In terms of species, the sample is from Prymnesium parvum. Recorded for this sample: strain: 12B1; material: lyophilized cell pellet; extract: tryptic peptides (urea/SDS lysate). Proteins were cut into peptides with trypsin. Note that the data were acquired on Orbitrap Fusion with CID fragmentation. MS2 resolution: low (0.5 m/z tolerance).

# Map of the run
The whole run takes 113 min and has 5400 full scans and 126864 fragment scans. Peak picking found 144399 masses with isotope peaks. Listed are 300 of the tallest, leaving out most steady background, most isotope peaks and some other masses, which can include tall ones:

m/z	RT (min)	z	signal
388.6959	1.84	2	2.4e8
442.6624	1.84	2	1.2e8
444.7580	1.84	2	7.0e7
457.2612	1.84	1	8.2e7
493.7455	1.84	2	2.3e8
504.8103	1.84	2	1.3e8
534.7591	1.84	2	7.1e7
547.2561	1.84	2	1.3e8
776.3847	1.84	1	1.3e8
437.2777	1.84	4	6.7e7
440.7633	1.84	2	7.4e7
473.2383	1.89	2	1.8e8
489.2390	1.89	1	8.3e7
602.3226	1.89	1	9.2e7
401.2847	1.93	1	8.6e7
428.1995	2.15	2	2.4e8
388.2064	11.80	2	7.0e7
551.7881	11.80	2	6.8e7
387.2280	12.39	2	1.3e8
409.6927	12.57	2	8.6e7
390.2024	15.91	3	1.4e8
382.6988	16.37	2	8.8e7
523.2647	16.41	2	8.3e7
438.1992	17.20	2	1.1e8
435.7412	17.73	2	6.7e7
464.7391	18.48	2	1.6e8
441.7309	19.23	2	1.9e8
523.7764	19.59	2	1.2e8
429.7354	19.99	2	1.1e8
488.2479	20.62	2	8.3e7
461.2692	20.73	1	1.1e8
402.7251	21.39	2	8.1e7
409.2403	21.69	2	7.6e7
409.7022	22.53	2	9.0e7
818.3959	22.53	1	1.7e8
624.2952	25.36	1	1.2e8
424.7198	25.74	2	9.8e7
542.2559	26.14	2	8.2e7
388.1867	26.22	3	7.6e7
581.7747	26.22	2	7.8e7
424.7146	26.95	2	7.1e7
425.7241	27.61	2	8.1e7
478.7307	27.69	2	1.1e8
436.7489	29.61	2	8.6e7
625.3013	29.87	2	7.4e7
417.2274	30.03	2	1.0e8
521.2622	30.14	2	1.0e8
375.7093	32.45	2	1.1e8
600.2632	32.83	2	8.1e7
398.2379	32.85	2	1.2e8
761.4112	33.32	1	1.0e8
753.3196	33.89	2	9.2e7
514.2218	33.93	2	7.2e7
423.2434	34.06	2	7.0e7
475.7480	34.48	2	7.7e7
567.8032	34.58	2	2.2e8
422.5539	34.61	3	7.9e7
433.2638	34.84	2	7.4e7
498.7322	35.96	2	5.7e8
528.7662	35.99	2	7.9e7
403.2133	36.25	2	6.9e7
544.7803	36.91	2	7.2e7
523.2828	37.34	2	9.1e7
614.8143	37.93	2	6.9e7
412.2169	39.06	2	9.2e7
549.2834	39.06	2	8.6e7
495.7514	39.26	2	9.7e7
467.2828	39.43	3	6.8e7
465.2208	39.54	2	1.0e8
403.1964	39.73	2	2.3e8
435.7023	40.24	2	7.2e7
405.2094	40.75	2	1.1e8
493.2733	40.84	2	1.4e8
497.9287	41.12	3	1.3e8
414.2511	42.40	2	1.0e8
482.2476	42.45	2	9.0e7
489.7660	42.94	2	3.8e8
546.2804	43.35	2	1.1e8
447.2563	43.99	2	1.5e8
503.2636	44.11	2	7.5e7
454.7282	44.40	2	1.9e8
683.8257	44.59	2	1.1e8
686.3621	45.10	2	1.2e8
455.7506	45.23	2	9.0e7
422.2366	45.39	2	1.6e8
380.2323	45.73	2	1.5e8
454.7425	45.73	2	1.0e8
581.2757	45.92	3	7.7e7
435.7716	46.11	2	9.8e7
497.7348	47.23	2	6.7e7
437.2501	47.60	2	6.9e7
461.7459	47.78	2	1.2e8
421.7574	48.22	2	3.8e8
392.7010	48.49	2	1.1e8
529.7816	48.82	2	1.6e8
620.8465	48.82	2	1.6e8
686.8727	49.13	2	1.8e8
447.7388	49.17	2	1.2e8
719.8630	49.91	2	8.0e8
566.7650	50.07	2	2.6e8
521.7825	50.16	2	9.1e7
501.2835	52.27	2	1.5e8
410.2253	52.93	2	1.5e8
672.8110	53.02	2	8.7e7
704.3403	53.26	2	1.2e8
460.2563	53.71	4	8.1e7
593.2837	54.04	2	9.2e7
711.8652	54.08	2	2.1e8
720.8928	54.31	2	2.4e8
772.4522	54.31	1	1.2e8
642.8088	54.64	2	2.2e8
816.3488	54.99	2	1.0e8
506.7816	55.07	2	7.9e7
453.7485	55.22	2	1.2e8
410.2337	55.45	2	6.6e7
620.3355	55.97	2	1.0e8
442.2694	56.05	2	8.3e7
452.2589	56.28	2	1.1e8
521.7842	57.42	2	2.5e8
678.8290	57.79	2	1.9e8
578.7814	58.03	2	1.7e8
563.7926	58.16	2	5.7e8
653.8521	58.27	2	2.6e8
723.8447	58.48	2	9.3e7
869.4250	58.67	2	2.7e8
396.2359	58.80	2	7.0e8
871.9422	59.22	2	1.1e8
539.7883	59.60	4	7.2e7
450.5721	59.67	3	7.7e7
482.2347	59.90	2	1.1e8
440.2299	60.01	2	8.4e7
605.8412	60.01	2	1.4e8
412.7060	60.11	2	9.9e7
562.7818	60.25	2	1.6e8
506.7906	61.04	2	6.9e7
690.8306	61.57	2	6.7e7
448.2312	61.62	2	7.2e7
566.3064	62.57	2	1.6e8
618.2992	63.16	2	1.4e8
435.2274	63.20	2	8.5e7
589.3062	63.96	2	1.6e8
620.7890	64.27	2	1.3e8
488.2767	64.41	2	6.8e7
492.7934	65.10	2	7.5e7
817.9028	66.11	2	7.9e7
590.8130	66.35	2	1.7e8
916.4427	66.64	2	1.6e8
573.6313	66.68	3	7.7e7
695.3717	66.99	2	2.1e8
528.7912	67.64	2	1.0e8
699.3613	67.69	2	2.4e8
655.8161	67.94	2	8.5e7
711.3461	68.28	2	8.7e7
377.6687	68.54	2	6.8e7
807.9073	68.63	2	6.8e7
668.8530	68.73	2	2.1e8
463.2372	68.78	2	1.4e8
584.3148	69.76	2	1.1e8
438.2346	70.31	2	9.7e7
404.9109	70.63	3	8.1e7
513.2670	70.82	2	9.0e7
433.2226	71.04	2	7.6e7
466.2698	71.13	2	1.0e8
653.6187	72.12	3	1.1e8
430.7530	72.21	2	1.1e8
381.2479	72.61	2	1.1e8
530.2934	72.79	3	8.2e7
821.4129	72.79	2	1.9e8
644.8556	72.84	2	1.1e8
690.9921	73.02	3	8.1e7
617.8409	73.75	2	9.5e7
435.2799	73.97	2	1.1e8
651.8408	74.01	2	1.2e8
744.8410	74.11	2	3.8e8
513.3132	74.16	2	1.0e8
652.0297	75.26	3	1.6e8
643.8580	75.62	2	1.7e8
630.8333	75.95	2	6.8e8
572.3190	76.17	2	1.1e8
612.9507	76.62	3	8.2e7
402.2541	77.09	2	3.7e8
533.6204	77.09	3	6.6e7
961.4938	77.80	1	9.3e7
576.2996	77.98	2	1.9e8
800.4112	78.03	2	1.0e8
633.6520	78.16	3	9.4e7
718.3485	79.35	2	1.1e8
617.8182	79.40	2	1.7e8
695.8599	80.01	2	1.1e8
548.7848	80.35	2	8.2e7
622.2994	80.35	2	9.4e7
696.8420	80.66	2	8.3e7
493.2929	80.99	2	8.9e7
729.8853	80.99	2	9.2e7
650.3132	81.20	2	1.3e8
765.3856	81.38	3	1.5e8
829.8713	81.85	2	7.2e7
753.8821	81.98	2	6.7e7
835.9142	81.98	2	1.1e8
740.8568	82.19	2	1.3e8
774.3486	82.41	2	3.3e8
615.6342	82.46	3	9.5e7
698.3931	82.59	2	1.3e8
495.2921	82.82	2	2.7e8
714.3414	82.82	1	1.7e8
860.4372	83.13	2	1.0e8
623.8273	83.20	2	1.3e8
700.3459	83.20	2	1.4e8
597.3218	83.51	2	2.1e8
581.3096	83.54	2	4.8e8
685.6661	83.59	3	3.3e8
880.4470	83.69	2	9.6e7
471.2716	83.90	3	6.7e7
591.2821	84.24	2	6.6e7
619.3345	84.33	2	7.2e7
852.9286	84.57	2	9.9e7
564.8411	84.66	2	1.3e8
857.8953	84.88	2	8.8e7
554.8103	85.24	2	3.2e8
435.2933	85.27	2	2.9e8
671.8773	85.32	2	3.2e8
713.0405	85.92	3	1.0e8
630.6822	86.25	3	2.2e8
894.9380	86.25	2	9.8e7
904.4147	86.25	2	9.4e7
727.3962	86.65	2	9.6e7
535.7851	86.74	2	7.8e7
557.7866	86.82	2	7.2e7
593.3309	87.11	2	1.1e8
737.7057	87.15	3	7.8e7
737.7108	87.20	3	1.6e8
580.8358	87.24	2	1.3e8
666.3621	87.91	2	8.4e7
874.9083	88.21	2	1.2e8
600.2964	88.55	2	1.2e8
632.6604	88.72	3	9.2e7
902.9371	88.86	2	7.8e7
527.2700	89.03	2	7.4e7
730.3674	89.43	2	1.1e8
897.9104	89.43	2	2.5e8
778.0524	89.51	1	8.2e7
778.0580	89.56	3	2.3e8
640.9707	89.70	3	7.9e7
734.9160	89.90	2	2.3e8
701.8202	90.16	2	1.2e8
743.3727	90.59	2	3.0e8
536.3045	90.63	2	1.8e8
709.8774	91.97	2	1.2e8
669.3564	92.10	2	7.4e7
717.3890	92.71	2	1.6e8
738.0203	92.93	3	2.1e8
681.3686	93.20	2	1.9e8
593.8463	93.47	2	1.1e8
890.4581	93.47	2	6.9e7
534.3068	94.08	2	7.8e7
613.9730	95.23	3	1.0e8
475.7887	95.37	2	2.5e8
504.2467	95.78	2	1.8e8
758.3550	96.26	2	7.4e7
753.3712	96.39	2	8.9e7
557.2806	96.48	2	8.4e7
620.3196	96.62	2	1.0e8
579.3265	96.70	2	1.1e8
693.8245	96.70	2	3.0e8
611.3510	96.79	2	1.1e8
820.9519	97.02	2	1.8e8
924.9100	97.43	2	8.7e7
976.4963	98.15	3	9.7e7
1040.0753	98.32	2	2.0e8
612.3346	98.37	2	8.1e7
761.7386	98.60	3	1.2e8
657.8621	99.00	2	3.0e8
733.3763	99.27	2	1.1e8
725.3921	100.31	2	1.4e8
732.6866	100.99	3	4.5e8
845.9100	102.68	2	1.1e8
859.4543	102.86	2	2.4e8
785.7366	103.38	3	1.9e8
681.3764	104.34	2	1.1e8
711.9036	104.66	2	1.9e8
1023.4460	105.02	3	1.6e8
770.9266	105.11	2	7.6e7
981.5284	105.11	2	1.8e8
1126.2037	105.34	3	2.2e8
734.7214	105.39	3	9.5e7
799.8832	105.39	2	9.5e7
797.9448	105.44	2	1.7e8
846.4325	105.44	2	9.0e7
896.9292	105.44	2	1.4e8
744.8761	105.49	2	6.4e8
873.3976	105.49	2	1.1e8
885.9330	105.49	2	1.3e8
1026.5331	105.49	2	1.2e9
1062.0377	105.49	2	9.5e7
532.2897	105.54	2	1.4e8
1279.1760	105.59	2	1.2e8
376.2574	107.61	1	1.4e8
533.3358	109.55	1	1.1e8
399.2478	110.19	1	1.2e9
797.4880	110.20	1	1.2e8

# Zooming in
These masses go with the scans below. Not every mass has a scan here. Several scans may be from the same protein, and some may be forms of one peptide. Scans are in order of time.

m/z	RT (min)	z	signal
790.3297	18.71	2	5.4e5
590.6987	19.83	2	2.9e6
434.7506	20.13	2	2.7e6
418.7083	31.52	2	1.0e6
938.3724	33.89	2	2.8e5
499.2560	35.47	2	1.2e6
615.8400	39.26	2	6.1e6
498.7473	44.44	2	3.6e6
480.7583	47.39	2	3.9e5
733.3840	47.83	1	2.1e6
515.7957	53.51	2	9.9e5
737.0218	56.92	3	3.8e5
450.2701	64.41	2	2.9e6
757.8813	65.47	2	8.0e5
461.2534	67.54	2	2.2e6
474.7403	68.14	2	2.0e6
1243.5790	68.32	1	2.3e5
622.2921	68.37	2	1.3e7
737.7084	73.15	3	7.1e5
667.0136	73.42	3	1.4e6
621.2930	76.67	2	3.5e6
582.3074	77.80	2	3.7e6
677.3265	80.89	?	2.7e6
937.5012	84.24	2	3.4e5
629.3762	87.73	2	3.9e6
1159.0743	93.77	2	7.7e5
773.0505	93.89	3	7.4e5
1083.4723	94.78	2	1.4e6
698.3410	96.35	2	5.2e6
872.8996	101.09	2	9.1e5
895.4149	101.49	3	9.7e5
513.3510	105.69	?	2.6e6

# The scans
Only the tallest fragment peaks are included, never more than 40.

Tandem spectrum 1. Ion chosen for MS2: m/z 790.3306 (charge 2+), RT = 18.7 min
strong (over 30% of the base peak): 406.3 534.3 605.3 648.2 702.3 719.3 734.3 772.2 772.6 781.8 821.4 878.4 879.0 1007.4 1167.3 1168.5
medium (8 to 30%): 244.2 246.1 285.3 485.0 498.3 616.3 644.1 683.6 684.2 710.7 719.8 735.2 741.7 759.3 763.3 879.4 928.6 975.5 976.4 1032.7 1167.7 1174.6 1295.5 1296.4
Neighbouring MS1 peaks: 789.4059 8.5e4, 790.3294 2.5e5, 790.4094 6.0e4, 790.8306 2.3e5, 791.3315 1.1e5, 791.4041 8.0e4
Peptide call: AAAAQC(+57.02)EGSEAQC(+57.02)AR [very strong]
Ion assignments:
246.1	y2
285.3	b4
406.3	y3
534.3	y4
605.3	y5
648.2	y11(2+)
684.2	y12(2+) or b7-H2O
702.3	b7
719.3	y13(2+)
734.3	y6
735.2	y6 13C
759.3	b8
781.8	prec-H2O(2+)
821.4	y7
878.4	y8
975.5	b10
1007.4	y9
1167.3	y10
1174.6	b12
1295.5	y11
1296.4	y11 13C

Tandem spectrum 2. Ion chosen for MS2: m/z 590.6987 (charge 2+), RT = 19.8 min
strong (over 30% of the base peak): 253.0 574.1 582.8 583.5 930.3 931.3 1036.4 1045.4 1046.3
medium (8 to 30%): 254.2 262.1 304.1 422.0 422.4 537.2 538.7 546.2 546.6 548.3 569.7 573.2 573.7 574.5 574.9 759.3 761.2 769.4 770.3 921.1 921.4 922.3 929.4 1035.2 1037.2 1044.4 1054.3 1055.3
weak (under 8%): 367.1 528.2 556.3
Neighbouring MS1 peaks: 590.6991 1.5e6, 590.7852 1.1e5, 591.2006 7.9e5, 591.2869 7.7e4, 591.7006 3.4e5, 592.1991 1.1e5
Peptide call: no peptide assigned

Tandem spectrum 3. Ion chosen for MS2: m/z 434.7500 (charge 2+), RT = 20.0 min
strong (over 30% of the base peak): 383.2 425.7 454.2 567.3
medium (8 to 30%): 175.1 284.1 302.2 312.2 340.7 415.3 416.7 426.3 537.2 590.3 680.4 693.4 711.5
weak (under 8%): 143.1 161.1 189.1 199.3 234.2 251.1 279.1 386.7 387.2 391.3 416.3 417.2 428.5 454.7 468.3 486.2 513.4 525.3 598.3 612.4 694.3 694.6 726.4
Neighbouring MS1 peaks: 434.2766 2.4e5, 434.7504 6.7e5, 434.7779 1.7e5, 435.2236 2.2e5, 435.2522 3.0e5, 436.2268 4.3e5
Peptide call: STLLAAHR [very strong]
Ion assignments:
161.1	a2
175.1	y1
189.1	b2
284.1	b3-H2O
302.2	b3
312.2	y2
340.7	y6(2+)
383.2	y3
387.2	a4
391.3	y7(2+)
415.3	b4
425.7	prec-H2O(2+)
454.2	y4
468.3	b5-H2O
486.2	b5
567.3	y5
680.4	y6

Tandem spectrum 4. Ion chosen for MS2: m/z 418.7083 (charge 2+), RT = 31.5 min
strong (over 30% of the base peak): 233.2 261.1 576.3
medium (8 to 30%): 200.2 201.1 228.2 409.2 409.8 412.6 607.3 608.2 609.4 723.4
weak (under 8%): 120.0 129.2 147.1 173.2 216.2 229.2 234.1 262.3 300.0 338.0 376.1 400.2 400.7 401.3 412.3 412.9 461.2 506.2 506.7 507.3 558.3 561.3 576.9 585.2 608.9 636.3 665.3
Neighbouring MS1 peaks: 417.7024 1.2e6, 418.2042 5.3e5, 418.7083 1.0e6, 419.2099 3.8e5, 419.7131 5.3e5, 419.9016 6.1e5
Peptide call: LFDQADK [very strong]
Ion assignments:
120.0	imm F
129.2	y1-H2O
147.1	y1
233.2	a2
261.1	b2
376.1	b3
409.8	prec-H2O(2+)
461.2	y4
576.3	y5
723.4	y6

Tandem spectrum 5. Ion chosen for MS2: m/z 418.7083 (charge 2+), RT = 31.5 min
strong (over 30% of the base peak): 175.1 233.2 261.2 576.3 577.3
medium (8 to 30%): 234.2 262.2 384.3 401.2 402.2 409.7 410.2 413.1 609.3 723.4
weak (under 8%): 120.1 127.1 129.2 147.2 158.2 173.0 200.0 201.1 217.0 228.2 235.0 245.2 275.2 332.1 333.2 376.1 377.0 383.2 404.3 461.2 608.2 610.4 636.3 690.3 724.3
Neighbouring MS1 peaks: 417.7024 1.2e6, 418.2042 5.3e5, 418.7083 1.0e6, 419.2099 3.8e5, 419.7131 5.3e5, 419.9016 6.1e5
The same precursor as scan 4 and at about the same time. The peaks in common include that scan's b2, b3, y1, y4, y5 and y6.
Peptide call: LFDQADK [very strong]
Ion assignments:
120.1	imm F
129.2	y1-H2O
147.2	y1
233.2	a2
245.2	y2-NH3
261.2	b2
262.2	y2
333.2	y3
376.1	b3
409.7	prec-H2O(2+)
461.2	y4
576.3	y5
577.3	y5 13C
690.3	b6
723.4	y6
724.3	y6 13C

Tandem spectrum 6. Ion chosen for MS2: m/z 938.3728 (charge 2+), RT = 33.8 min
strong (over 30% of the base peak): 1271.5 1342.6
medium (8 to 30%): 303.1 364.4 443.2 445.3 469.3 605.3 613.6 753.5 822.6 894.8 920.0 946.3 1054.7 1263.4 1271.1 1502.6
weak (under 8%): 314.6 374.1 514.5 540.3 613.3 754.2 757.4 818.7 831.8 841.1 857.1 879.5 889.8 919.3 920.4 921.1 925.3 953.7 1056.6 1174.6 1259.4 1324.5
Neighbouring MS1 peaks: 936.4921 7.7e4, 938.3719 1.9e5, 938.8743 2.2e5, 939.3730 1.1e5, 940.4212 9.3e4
Peptide call: AC(+57.02)AAC(+57.02)APSDDEDGSPGAPK [very strong]
Ion assignments:
303.1	b3
374.1	b4
469.3	y5
605.3	b6
613.3	y7
1174.6	y12
1263.4	b12
1271.5	y13
1324.5	y14-H2O
1342.6	y14
1502.6	y15

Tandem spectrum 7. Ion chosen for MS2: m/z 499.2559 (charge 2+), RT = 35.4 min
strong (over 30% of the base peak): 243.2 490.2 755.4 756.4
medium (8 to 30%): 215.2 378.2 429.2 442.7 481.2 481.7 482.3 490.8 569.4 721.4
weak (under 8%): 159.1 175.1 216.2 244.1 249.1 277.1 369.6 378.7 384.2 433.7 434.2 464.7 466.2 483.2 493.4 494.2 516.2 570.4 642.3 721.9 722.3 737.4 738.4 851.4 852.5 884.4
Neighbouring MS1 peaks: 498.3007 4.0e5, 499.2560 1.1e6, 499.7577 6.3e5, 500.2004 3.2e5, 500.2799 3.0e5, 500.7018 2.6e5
Peptide call: LEWSPTHK [very strong]
Ion assignments:
159.1	imm W
215.2	a2
243.2	b2
378.2	y6(2+)
429.2	b3
442.7	y7(2+)
482.3	y4
483.2	y4 13C
490.2	prec-H2O(2+)
516.2	b4
569.4	y5
570.4	y5 13C
737.4	y6-H2O
755.4	y6
756.4	y6 13C
851.4	b7
884.4	y7

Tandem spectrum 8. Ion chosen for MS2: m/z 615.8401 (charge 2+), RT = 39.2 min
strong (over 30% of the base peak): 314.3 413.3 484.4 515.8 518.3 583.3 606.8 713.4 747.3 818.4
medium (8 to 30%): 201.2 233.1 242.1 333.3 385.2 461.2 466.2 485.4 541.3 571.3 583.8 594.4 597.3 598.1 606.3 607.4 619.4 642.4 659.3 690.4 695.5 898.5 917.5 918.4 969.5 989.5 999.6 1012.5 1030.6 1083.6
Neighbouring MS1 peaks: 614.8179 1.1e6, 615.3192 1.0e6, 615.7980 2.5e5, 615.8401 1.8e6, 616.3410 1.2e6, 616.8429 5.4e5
Peptide call: TVLVAGATGQTGR [very strong]
Ion assignments:
201.2	b2
314.3	b3
333.3	y3
385.2	a4
413.3	b4
461.2	y4
466.2	b5-H2O
484.4	b5
485.4	b5 13C
515.8	y11(2+)
518.3	y5
541.3	b6
594.4	b7-H2O
606.8	prec-H2O(2+)
619.4	y6
690.4	y7
695.5	b8-H2O
713.4	b8
747.3	y8
818.4	y9
898.5	b10
917.5	y10
918.4	y10 13C
999.6	b11
1030.6	y11

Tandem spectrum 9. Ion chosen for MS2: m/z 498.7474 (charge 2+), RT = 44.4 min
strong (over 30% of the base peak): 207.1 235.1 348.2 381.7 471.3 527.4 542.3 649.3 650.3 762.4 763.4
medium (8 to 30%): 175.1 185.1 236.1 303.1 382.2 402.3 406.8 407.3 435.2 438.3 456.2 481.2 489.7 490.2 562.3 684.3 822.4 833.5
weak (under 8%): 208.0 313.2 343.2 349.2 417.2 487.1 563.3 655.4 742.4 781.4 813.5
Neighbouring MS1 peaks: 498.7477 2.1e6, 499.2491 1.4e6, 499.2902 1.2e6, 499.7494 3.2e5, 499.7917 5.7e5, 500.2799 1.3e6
Peptide call: YALSC(+57.02)VQR [very strong]
Ion assignments:
175.1	y1
207.1	a2
235.1	b2
303.1	y2
348.2	b3
381.7	y6(2+)
402.3	y3
407.3	a4
435.2	b4
489.7	prec-H2O(2+)
562.3	y4
563.3	y4 13C
649.3	y5
650.3	y5 13C
762.4	y6
763.4	y6 13C
822.4	b7
833.5	y7

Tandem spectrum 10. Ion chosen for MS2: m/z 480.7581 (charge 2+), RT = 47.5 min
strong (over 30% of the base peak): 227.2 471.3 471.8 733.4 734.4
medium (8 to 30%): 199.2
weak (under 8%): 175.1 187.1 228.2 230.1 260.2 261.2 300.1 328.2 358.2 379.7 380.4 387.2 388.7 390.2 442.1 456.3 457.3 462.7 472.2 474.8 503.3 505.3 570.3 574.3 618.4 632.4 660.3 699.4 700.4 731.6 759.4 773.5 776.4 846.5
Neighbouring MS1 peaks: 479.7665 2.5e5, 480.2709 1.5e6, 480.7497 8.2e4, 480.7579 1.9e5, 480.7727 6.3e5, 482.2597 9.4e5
Peptide call: NLDGGIFPK [very strong]
Ion assignments:
227.2	y2-NH3
457.3	b5
471.3	prec-H2O(2+)
570.3	b6
618.4	y6
699.4	b7-H2O
733.4	y7
734.4	y7 13C
846.5	y8

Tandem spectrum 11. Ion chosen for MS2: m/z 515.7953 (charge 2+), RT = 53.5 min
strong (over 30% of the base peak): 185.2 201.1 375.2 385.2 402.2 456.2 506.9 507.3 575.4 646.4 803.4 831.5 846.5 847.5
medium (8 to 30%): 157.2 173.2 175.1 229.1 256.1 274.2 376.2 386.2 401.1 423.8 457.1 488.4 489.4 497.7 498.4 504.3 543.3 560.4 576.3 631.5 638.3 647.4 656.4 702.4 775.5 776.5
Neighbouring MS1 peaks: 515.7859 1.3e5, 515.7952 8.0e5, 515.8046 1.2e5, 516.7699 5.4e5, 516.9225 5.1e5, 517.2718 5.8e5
Peptide call: ALAEASITVR [very strong]
Ion assignments:
157.2	a2 or y1-H2O
175.1	y1
185.2	b2
256.1	b3
274.2	y2
375.2	y3
376.2	y3 13C
385.2	b4
386.2	b4 13C
423.8	y8(2+)
456.2	b5
457.1	b5 13C
488.4	y4
506.9	prec-H2O(2+)
543.3	b6
575.4	y5
576.3	y5 13C
638.3	b7-H2O
646.4	y6
647.4	y6 13C
656.4	b7
775.5	y7
776.5	y7 13C
846.5	y8
847.5	y8 13C

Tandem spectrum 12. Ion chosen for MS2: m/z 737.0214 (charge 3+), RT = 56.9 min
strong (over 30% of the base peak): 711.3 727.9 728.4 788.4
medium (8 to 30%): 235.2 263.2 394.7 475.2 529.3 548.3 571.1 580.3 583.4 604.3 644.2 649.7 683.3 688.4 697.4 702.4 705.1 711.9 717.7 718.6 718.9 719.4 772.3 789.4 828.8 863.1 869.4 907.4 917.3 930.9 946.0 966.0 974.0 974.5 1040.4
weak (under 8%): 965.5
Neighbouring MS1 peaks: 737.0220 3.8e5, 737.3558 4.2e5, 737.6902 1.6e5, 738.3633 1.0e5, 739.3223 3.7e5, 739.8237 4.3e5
Peptide call: YVYQDQSRPNGIPSEGVSGR [strong]
Ion assignments:
235.2	a2
263.2	b2
394.7	y8(2+)
475.2	y5
604.3	y6
702.4	b12-H2O(2+)
711.3	b12(2+)
788.4	y8
789.4	y8 13C
828.8	y16(2+)
946.0	b17(2+)
974.0	y18(2+)
1040.4	b8

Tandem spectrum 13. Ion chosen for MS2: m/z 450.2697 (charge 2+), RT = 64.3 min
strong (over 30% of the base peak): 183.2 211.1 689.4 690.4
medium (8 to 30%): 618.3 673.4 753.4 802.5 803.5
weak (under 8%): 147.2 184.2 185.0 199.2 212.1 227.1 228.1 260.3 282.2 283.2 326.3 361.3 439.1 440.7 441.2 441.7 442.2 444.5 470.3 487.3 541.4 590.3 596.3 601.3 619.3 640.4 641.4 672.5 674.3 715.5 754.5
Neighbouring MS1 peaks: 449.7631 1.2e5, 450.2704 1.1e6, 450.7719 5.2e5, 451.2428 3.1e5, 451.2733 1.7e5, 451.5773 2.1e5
Peptide call: PLAMQVLK [very strong]
Ion assignments:
147.2	y1
183.2	a2
211.1	b2
260.3	y2
282.2	b3
470.3	y4-NH3
487.3	y4
541.4	b5
618.3	y5
619.3	y5 13C
640.4	b6
641.4	b6 13C
672.5	y6-NH3
689.4	y6
690.4	y6 13C
753.4	b7
802.5	y7
803.5	y7 13C

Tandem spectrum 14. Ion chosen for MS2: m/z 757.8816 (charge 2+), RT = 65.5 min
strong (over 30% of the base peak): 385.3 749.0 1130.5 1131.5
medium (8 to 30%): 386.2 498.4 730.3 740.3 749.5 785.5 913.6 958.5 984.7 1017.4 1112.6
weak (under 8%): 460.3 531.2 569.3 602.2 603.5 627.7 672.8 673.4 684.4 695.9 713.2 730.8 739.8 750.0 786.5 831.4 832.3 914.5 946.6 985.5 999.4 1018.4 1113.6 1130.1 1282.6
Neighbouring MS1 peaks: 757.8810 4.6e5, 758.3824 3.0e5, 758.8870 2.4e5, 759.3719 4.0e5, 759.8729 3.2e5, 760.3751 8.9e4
Peptide call: AVC(+57.02)EAAQTDALPLR [very strong]
Ion assignments:
385.3	y3
386.2	y3 13C
460.3	b4
498.4	y4
531.2	b5
569.3	y5
602.2	b6
672.8	y12(2+)
684.4	y6
713.2	b7-NH3
730.3	b7
749.0	prec-H2O(2+)
785.5	y7
786.5	y7 13C
831.4	b8
913.6	y8
914.5	y8 13C
946.6	b9
984.7	y9
985.5	y9 13C
999.4	b10-H2O
1017.4	b10
1018.4	b10 13C
1112.6	b11-H2O
1130.5	b11
1131.5	b11 13C

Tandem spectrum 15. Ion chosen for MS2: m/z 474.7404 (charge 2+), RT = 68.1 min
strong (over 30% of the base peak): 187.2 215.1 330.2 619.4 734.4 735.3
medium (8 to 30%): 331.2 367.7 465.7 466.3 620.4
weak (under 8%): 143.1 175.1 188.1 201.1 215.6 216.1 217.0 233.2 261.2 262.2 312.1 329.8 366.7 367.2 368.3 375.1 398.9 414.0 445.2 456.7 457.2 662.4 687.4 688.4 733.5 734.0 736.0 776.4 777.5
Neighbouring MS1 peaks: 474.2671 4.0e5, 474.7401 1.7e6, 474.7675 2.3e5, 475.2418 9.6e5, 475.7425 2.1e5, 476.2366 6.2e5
Peptide call: TLDPFAER [very strong]
Ion assignments:
175.1	y1
187.2	a2
215.1	b2
330.2	b3
367.7	y6(2+)
375.1	y3
465.7	prec-H2O(2+)
619.4	y5
620.4	y5 13C
734.4	y6
735.3	y6 13C

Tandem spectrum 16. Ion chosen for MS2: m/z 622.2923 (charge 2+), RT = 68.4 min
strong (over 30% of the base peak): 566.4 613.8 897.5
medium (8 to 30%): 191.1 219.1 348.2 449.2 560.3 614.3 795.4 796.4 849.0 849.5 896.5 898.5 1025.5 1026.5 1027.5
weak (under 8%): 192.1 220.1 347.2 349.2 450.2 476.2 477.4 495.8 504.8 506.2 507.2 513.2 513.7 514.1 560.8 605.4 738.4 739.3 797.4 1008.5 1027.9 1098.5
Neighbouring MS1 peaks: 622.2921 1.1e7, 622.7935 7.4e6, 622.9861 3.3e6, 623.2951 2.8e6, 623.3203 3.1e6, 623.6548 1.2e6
Peptide call: AFETGDFETVK [very strong]
Ion assignments:
191.1	a2
219.1	b2
347.2	y3
348.2	b3
449.2	b4
476.2	y4
506.2	b5
513.2	y9(2+)
605.4	y5-H2O
738.4	y6
795.4	y7
896.5	y8
897.5	b8
898.5	b8 13C
1008.5	y9-NH3
1025.5	y9

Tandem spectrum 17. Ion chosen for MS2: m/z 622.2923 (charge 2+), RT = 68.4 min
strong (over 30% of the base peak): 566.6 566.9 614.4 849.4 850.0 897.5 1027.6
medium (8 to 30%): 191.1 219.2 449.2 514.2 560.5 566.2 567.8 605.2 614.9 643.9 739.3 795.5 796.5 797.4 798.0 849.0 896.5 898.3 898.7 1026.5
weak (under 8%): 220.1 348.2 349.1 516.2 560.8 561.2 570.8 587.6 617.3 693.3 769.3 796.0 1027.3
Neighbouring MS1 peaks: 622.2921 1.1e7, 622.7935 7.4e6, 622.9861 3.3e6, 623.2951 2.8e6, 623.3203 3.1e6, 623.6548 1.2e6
The same precursor as scan 16 and at about the same time. The peaks in common include scan 16's b2, b3, b4, b8, y7 and y8.
Peptide call: AFETGDFETVK [strong]
Ion assignments:
191.1	a2
219.2	b2
348.2	b3
449.2	b4
795.5	y7
896.5	y8
897.5	b8

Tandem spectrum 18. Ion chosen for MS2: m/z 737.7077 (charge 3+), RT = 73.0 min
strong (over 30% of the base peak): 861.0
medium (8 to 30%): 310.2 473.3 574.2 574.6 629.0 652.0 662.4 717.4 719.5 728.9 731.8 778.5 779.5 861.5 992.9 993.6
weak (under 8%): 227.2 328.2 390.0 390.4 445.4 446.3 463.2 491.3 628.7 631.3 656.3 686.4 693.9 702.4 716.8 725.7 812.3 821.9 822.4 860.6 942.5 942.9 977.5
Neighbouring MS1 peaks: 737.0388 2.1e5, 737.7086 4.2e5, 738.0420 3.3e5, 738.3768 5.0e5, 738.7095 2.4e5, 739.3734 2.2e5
Peptide call: LLTYPM(+15.99)PPASDGHAQQVLTR [weak]
Ion assignments:
227.2	b2
310.2	b3-H2O
328.2	b3
473.3	b4-H2O
491.3	b4
574.6	y16(3+)
629.0	y17(3+)
662.4	y18(3+)
717.4	b6-H2O
731.8	prec-H2O(3+)
812.3	y15(2+)
861.0	y16(2+)
942.5	y17(2+)
992.9	y18(2+)

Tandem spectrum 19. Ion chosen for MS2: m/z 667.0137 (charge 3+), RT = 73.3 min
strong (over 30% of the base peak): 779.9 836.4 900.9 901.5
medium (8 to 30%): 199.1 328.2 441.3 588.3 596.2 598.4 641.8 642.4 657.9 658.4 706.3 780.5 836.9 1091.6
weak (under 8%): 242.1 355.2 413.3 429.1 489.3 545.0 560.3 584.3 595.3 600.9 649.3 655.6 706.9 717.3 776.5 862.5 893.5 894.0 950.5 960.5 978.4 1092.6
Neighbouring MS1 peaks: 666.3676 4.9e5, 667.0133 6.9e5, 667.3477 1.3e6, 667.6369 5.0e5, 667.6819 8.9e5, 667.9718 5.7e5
Peptide call: VVEIFESDTPGAVAPPKDK [very strong]
Ion assignments:
199.1	b2
328.2	b3
441.3	b4
560.3	a5
584.3	y5
588.3	b5 or b11(2+)
598.4	y12(2+)
641.8	y13(2+)
706.3	y14(2+)
717.3	b6
776.5	a7
779.9	y15(2+)
836.4	y16(2+)
900.9	y17(2+)
950.5	y18(2+)

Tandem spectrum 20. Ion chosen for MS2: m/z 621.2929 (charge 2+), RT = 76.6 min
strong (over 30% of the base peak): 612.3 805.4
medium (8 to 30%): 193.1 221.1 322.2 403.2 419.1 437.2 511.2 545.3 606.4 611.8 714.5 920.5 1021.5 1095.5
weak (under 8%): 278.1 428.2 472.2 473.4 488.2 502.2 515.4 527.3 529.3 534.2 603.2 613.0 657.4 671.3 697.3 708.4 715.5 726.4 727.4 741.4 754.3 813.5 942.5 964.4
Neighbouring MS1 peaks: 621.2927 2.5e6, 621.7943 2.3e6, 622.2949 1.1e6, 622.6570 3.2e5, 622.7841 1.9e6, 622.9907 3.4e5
Peptide call: GYTDPYGPLMK [very strong]
Ion assignments:
193.1	a2
221.1	b2
278.1	y2
322.2	b3
403.2	y7(2+)
419.1	b4-H2O
437.2	b4
488.2	y4
502.2	y9-H2O(2+)
511.2	y9(2+)
527.3	y5-H2O
534.2	b5
545.3	y5
612.3	prec-H2O(2+)
697.3	b6
708.4	y6
726.4	a7
754.3	b7
805.4	y7
920.5	y8
964.4	b9
1021.5	y9
1095.5	b10

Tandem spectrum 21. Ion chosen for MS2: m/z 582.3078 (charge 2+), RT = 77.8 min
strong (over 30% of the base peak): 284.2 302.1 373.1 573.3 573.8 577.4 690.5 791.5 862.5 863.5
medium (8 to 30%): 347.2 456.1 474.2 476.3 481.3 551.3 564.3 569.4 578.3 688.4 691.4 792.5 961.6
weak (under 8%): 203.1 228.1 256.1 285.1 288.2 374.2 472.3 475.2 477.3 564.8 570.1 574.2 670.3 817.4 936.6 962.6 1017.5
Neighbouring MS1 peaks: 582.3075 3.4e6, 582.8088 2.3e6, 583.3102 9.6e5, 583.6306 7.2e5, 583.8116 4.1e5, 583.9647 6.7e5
Peptide call: DSVATLTESLK [very strong]
Ion assignments:
203.1	b2
284.2	b3-H2O
302.1	b3
347.2	y3
373.1	b4
374.2	b4 13C
456.1	b5-H2O
472.3	y9-H2O(2+)
474.2	b5
475.2	b5 13C
476.3	y4
477.3	y4 13C
481.3	y9(2+)
569.4	b6-H2O
573.3	prec-H2O(2+)
577.4	y5
578.3	y5 13C
670.3	b7-H2O
688.4	b7
690.5	y6
691.4	y6 13C
791.5	y7
792.5	y7 13C
817.4	b8
862.5	y8
863.5	y8 13C
961.6	y9
962.6	y9 13C
1017.5	b10

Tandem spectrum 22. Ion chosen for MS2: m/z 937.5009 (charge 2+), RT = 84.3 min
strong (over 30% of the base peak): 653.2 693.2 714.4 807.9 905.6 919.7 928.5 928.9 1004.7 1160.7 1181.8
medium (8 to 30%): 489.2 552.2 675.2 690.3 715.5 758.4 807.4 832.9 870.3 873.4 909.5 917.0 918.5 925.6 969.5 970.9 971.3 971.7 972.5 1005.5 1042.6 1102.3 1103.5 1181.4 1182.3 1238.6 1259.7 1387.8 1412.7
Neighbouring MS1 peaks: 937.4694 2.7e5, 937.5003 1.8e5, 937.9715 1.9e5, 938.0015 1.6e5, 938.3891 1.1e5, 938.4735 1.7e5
Peptide call: GAMVQQVGVVDTAGVTLTK [very strong]
Ion assignments:
714.4	b7
758.4	y15(2+)
807.9	y16(2+)
870.3	b9
873.4	y17(2+)
905.6	y9
909.5	y18(2+)
928.5	prec-H2O(2+)
969.5	b10
1004.7	y10
1160.7	y12
1238.6	b13-H2O
1259.7	y13
1387.8	y14
1412.7	b15

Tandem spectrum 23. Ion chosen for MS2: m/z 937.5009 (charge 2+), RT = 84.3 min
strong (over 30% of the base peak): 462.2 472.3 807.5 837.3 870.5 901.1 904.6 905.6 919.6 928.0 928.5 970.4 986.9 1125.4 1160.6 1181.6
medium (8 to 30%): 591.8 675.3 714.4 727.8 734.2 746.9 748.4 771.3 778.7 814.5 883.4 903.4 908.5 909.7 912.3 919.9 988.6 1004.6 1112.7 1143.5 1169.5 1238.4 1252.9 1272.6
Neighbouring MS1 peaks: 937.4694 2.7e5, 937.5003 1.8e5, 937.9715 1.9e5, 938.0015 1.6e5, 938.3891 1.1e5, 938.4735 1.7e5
Same precursor as scan 22 and at about the same time. Shared peaks include that scan's b7, b9, y9, y10 and y12.
Peptide call: GAMVQQVGVVDTAGVTLTK [strong]
Ion assignments:
462.2	y4
714.4	b7
771.3	b8
870.5	b9
905.6	y9
928.5	prec-H2O(2+)
1004.6	y10
1160.6	y12

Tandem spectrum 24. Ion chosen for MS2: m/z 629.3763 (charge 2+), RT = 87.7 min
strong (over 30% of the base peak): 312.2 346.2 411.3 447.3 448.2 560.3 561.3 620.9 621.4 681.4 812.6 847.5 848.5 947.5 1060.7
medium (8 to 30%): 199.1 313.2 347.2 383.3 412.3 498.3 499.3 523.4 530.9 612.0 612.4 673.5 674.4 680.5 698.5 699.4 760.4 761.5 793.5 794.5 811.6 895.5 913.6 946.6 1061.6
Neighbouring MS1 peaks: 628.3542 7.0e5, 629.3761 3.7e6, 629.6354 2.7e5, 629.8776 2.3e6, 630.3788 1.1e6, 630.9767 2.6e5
Peptide call: VVLVSSILTNGR [very strong]
Ion assignments:
199.1	b2
312.2	b3
346.2	y3
383.3	a4
411.3	b4
447.3	y4
498.3	b5
560.3	y5
673.5	y6
680.5	b7-H2O
698.5	b7
760.4	y7
793.5	b8-H2O
811.6	b8
847.5	y8
946.6	y9

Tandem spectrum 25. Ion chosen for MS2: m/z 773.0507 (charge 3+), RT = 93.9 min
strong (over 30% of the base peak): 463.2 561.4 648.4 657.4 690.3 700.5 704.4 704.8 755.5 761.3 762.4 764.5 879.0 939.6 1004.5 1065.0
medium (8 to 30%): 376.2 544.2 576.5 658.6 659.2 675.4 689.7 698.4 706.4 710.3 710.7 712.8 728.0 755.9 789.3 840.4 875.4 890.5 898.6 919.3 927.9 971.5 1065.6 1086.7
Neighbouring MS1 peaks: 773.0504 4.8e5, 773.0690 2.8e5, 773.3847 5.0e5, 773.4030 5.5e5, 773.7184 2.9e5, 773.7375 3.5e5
Peptide call: STPPSGTLVVSAEDTLNSGEISR [strong]
Ion assignments:
561.4	y5
648.4	y6
690.3	y13(2+)
762.4	y7
789.3	y15(2+)
840.4	b9
875.4	y8
879.0	b18(2+)
898.6	b19-H2O(2+)
939.6	b10
1065.0	y21(2+)

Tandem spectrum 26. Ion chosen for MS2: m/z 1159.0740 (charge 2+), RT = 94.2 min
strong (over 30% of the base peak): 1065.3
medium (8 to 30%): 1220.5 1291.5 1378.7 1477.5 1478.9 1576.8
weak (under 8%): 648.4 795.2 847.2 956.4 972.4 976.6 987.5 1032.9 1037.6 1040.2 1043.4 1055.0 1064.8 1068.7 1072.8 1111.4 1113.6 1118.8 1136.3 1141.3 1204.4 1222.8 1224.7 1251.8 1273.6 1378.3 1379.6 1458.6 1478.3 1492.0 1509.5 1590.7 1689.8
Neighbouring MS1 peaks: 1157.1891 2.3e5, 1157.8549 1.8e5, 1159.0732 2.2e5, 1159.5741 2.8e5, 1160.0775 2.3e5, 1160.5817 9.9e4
Peptide call: STPPSGTLVVSAEDTLNSGEISR [strong]
Ion assignments:
648.4	y6
976.6	y9
1065.3	y21(2+)
1220.5	y11
1273.6	y12-H2O
1291.5	y12
1378.7	y13
1379.6	y13 13C
1477.5	y14
1478.3	y14 13C
1576.8	y15
1689.8	y16

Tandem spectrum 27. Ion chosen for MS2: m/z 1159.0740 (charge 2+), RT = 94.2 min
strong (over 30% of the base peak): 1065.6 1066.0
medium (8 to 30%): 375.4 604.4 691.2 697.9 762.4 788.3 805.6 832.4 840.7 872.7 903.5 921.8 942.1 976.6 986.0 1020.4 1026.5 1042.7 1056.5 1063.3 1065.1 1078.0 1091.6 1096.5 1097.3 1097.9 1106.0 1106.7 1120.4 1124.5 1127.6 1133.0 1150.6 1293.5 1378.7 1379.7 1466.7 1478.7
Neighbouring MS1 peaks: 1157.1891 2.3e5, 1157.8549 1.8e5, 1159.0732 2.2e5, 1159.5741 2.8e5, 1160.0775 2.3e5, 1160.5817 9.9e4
The same precursor as scan 26 and at about the same time. Shared peaks include that scan's y9, y13 and y21(2+).
Peptide call: STPPSGTLVVSAEDTLNSGEISR [strong]
Ion assignments:
375.4	y3
762.4	y7
840.7	b9
976.6	y9
1026.5	b11
1065.1	y21(2+)
1091.6	y10
1378.7	y13

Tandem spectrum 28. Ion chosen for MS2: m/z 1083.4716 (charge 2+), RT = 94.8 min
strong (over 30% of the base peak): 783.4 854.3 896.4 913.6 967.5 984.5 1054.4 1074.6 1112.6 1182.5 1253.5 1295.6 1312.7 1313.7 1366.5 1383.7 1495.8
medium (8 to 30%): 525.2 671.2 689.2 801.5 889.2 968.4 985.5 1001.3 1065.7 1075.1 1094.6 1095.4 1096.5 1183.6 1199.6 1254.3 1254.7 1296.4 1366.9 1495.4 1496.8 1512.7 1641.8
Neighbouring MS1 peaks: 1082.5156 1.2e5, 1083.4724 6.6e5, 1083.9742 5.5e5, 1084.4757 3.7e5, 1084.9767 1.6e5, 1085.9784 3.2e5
Peptide call: QREEQELAQSLAEEDDEF [very strong]
Ion assignments:
525.2	y4
671.2	b5
783.4	y6
854.3	y7
896.4	b7-NH3
913.6	b7
967.5	y8 or b8-NH3
984.5	b8
985.5	b8 13C
1054.4	y9
1074.6	prec-H2O(2+)
1094.6	b9-H2O
1112.6	b9
1182.5	y10
1183.6	y10 13C
1199.6	b10
1253.5	y11
1295.6	b11-NH3
1312.7	b11
1313.7	b11 13C
1366.5	y12
1383.7	b12
1495.8	y13
1496.8	y13 13C
1512.7	b13
1641.8	b14

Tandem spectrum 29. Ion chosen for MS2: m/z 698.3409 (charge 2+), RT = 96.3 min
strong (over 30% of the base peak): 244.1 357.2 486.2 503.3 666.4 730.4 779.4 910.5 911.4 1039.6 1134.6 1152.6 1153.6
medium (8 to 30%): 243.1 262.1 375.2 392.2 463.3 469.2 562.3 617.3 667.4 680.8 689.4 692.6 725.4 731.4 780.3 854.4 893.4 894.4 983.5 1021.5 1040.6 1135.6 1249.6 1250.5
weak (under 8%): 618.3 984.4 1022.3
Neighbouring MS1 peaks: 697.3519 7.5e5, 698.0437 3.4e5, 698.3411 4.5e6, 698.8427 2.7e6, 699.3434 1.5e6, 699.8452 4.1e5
Peptide call: DQLEMIYQLDK [very strong]
Ion assignments:
244.1	b2
262.1	y2
357.2	b3
375.2	y3
469.2	b4-NH3
486.2	b4
503.3	y4
617.3	b5
618.3	b5 13C
666.4	y5
667.4	y5 13C
689.4	prec-H2O(2+)
730.4	b6
731.4	b6 13C
779.4	y6
780.3	y6 13C
893.4	b7
894.4	b7 13C
910.5	y7
911.4	y7 13C
1021.5	b8
1022.3	b8 13C
1039.6	y8
1040.6	y8 13C
1134.6	b9
1152.6	y9
1153.6	y9 13C
1249.6	b10
1250.5	b10 13C

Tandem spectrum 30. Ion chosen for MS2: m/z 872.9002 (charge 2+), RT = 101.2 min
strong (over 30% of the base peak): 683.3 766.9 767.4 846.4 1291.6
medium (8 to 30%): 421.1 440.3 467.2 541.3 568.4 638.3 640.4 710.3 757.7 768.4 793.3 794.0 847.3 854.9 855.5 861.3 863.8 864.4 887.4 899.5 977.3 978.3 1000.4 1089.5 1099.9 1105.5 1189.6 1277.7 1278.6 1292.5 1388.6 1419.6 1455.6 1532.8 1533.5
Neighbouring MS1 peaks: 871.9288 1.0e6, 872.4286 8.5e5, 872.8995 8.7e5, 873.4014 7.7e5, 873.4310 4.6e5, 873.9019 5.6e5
Peptide call: VILQGEQMYDFMDR [very strong]
Ion assignments:
421.1	y3
568.4	y4
640.4	b6
683.3	y5
710.3	y11(2+)
766.9	y12(2+)
846.4	y6
847.3	y6 13C
863.8	prec-H2O(2+)
899.5	b8
977.3	y7
978.3	y7 13C
1105.5	y8
1291.6	y10
1292.5	y10 13C
1419.6	y11
1455.6	b12
1532.8	y12

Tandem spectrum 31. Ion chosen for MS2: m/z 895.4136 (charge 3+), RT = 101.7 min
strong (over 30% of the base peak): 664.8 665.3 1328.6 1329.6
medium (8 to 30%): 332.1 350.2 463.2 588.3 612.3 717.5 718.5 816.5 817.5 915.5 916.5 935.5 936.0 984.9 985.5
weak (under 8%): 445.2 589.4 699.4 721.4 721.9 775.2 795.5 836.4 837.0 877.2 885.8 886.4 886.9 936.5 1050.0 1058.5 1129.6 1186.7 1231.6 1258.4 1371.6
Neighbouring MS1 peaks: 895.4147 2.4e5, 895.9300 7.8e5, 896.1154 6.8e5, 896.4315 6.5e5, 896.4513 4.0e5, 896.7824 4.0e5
Peptide call: none found

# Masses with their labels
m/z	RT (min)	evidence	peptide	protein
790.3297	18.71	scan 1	AAAAQC(+57.02)EGSEAQC(+57.02)AR	Cytochrome b5 heme-binding domain-containing protein (A0AB34JQI5)
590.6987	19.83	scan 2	unknown	-
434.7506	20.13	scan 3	STLLAAHR	PCI domain-containing protein (A0AB34K766)
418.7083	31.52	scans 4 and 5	LFDQADK	PCI domain-containing protein (A0AB34K766)
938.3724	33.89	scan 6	AC(+57.02)AAC(+57.02)APSDDEDGSPGAPK	Cytochrome b5 heme-binding domain-containing protein (A0AB34JQI5)
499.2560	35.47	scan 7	LEWSPTHK	V-type proton ATPase subunit H (A0AB34J4X6)
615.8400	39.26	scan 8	TVLVAGATGQTGR	NAD(P)-binding domain-containing protein (A0AB34JXU5)
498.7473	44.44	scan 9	YALSC(+57.02)VQR	V-type proton ATPase subunit H (A0AB34J4X6)
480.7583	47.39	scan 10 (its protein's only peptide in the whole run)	NLDGGIFPK	Major facilitator superfamily (MFS) profile domain-containing protein (A0AB34ICR9) (rests on one peptide)
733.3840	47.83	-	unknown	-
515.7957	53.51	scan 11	ALAEASITVR	NAD(P)-binding domain-containing protein (A0AB34JXU5)
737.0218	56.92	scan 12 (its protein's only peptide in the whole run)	YVYQDQSRPNGIPSEGVSGR	Sulfatase N-terminal domain-containing protein (A0AB34JWI6) (rests on one peptide)
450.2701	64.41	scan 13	PLAMQVLK	V-type proton ATPase subunit H (A0AB34J4X6)
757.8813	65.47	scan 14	AVC(+57.02)EAAQTDALPLR	Phosphomannomutase (A0AB34IIJ7)
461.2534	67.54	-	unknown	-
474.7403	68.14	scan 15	TLDPFAER	PCI domain-containing protein (A0AB34K766)
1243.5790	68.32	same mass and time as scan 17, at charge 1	AFETGDFETVK	V-type proton ATPase subunit H (A0AB34J4X6)
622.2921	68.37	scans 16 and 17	AFETGDFETVK	V-type proton ATPase subunit H (A0AB34J4X6)
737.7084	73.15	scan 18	LLTYPM(+15.99)PPASDGHAQQVLTR (uncertain)	V-type proton ATPase subunit H (A0AB34J4X6), if the peptide is right
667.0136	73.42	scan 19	VVEIFESDTPGAVAPPKDK	NAD(P)-binding domain-containing protein (A0AB34JXU5)
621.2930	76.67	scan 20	GYTDPYGPLMK	V-type proton ATPase subunit H (A0AB34J4X6)
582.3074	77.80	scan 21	DSVATLTESLK	NAD(P)-binding domain-containing protein (A0AB34JXU5)
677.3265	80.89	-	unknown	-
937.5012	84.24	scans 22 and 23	GAMVQQVGVVDTAGVTLTK	NAD(P)-binding domain-containing protein (A0AB34JXU5)
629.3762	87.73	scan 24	VVLVSSILTNGR	NAD(P)-binding domain-containing protein (A0AB34JXU5)
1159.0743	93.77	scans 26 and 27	STPPSGTLVVSAEDTLNSGEISR	NAD(P)-binding domain-containing protein (A0AB34JXU5)
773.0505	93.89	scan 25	STPPSGTLVVSAEDTLNSGEISR	NAD(P)-binding domain-containing protein (A0AB34JXU5)
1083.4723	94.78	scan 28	QREEQELAQSLAEEDDEF	PCI domain-containing protein (A0AB34K766)
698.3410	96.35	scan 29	DQLEMIYQLDK	V-type proton ATPase subunit H (A0AB34J4X6)
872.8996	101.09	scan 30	VILQGEQMYDFMDR	Large ribosomal subunit protein uL5 C-terminal domain-containing protein (A0AB34KCU9)
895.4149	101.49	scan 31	unknown	-
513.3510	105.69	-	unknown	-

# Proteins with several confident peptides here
- Scans 1 and 6: 2 peptides of Cytochrome b5 heme-binding domain-containing protein (AB1Y20_018348, A0AB34JQI5). These scans cover residues 227-260 of its 277 residues.
- Scans 3, 4, 5, 15 and 28: 4 peptides of PCI domain-containing protein (AB1Y20_001067, A0AB34K766). These scans cover residues 162-169, 189-196, 223-229 and 475-492 of its 492 residues.
- Scans 7, 9, 13, 16, 17, 20 and 29: 6 peptides of V-type proton ATPase subunit H (AB1Y20_004978, A0AB34J4X6). These scans cover residues 38-48, 112-122, 352-359, 370-380, 422-429 and 438-445 of its 457 residues. Scan 18 may belong here too.
- Scans 8, 11, 19, 21, 22, 23, 24, 25, 26 and 27: 7 peptides of NAD(P)-binding domain-containing protein (AB1Y20_020616, A0AB34JXU5). These scans cover residues 65-77, 104-132, 138-148, 194-205, 252-274 and 294-312 of its 319 residues.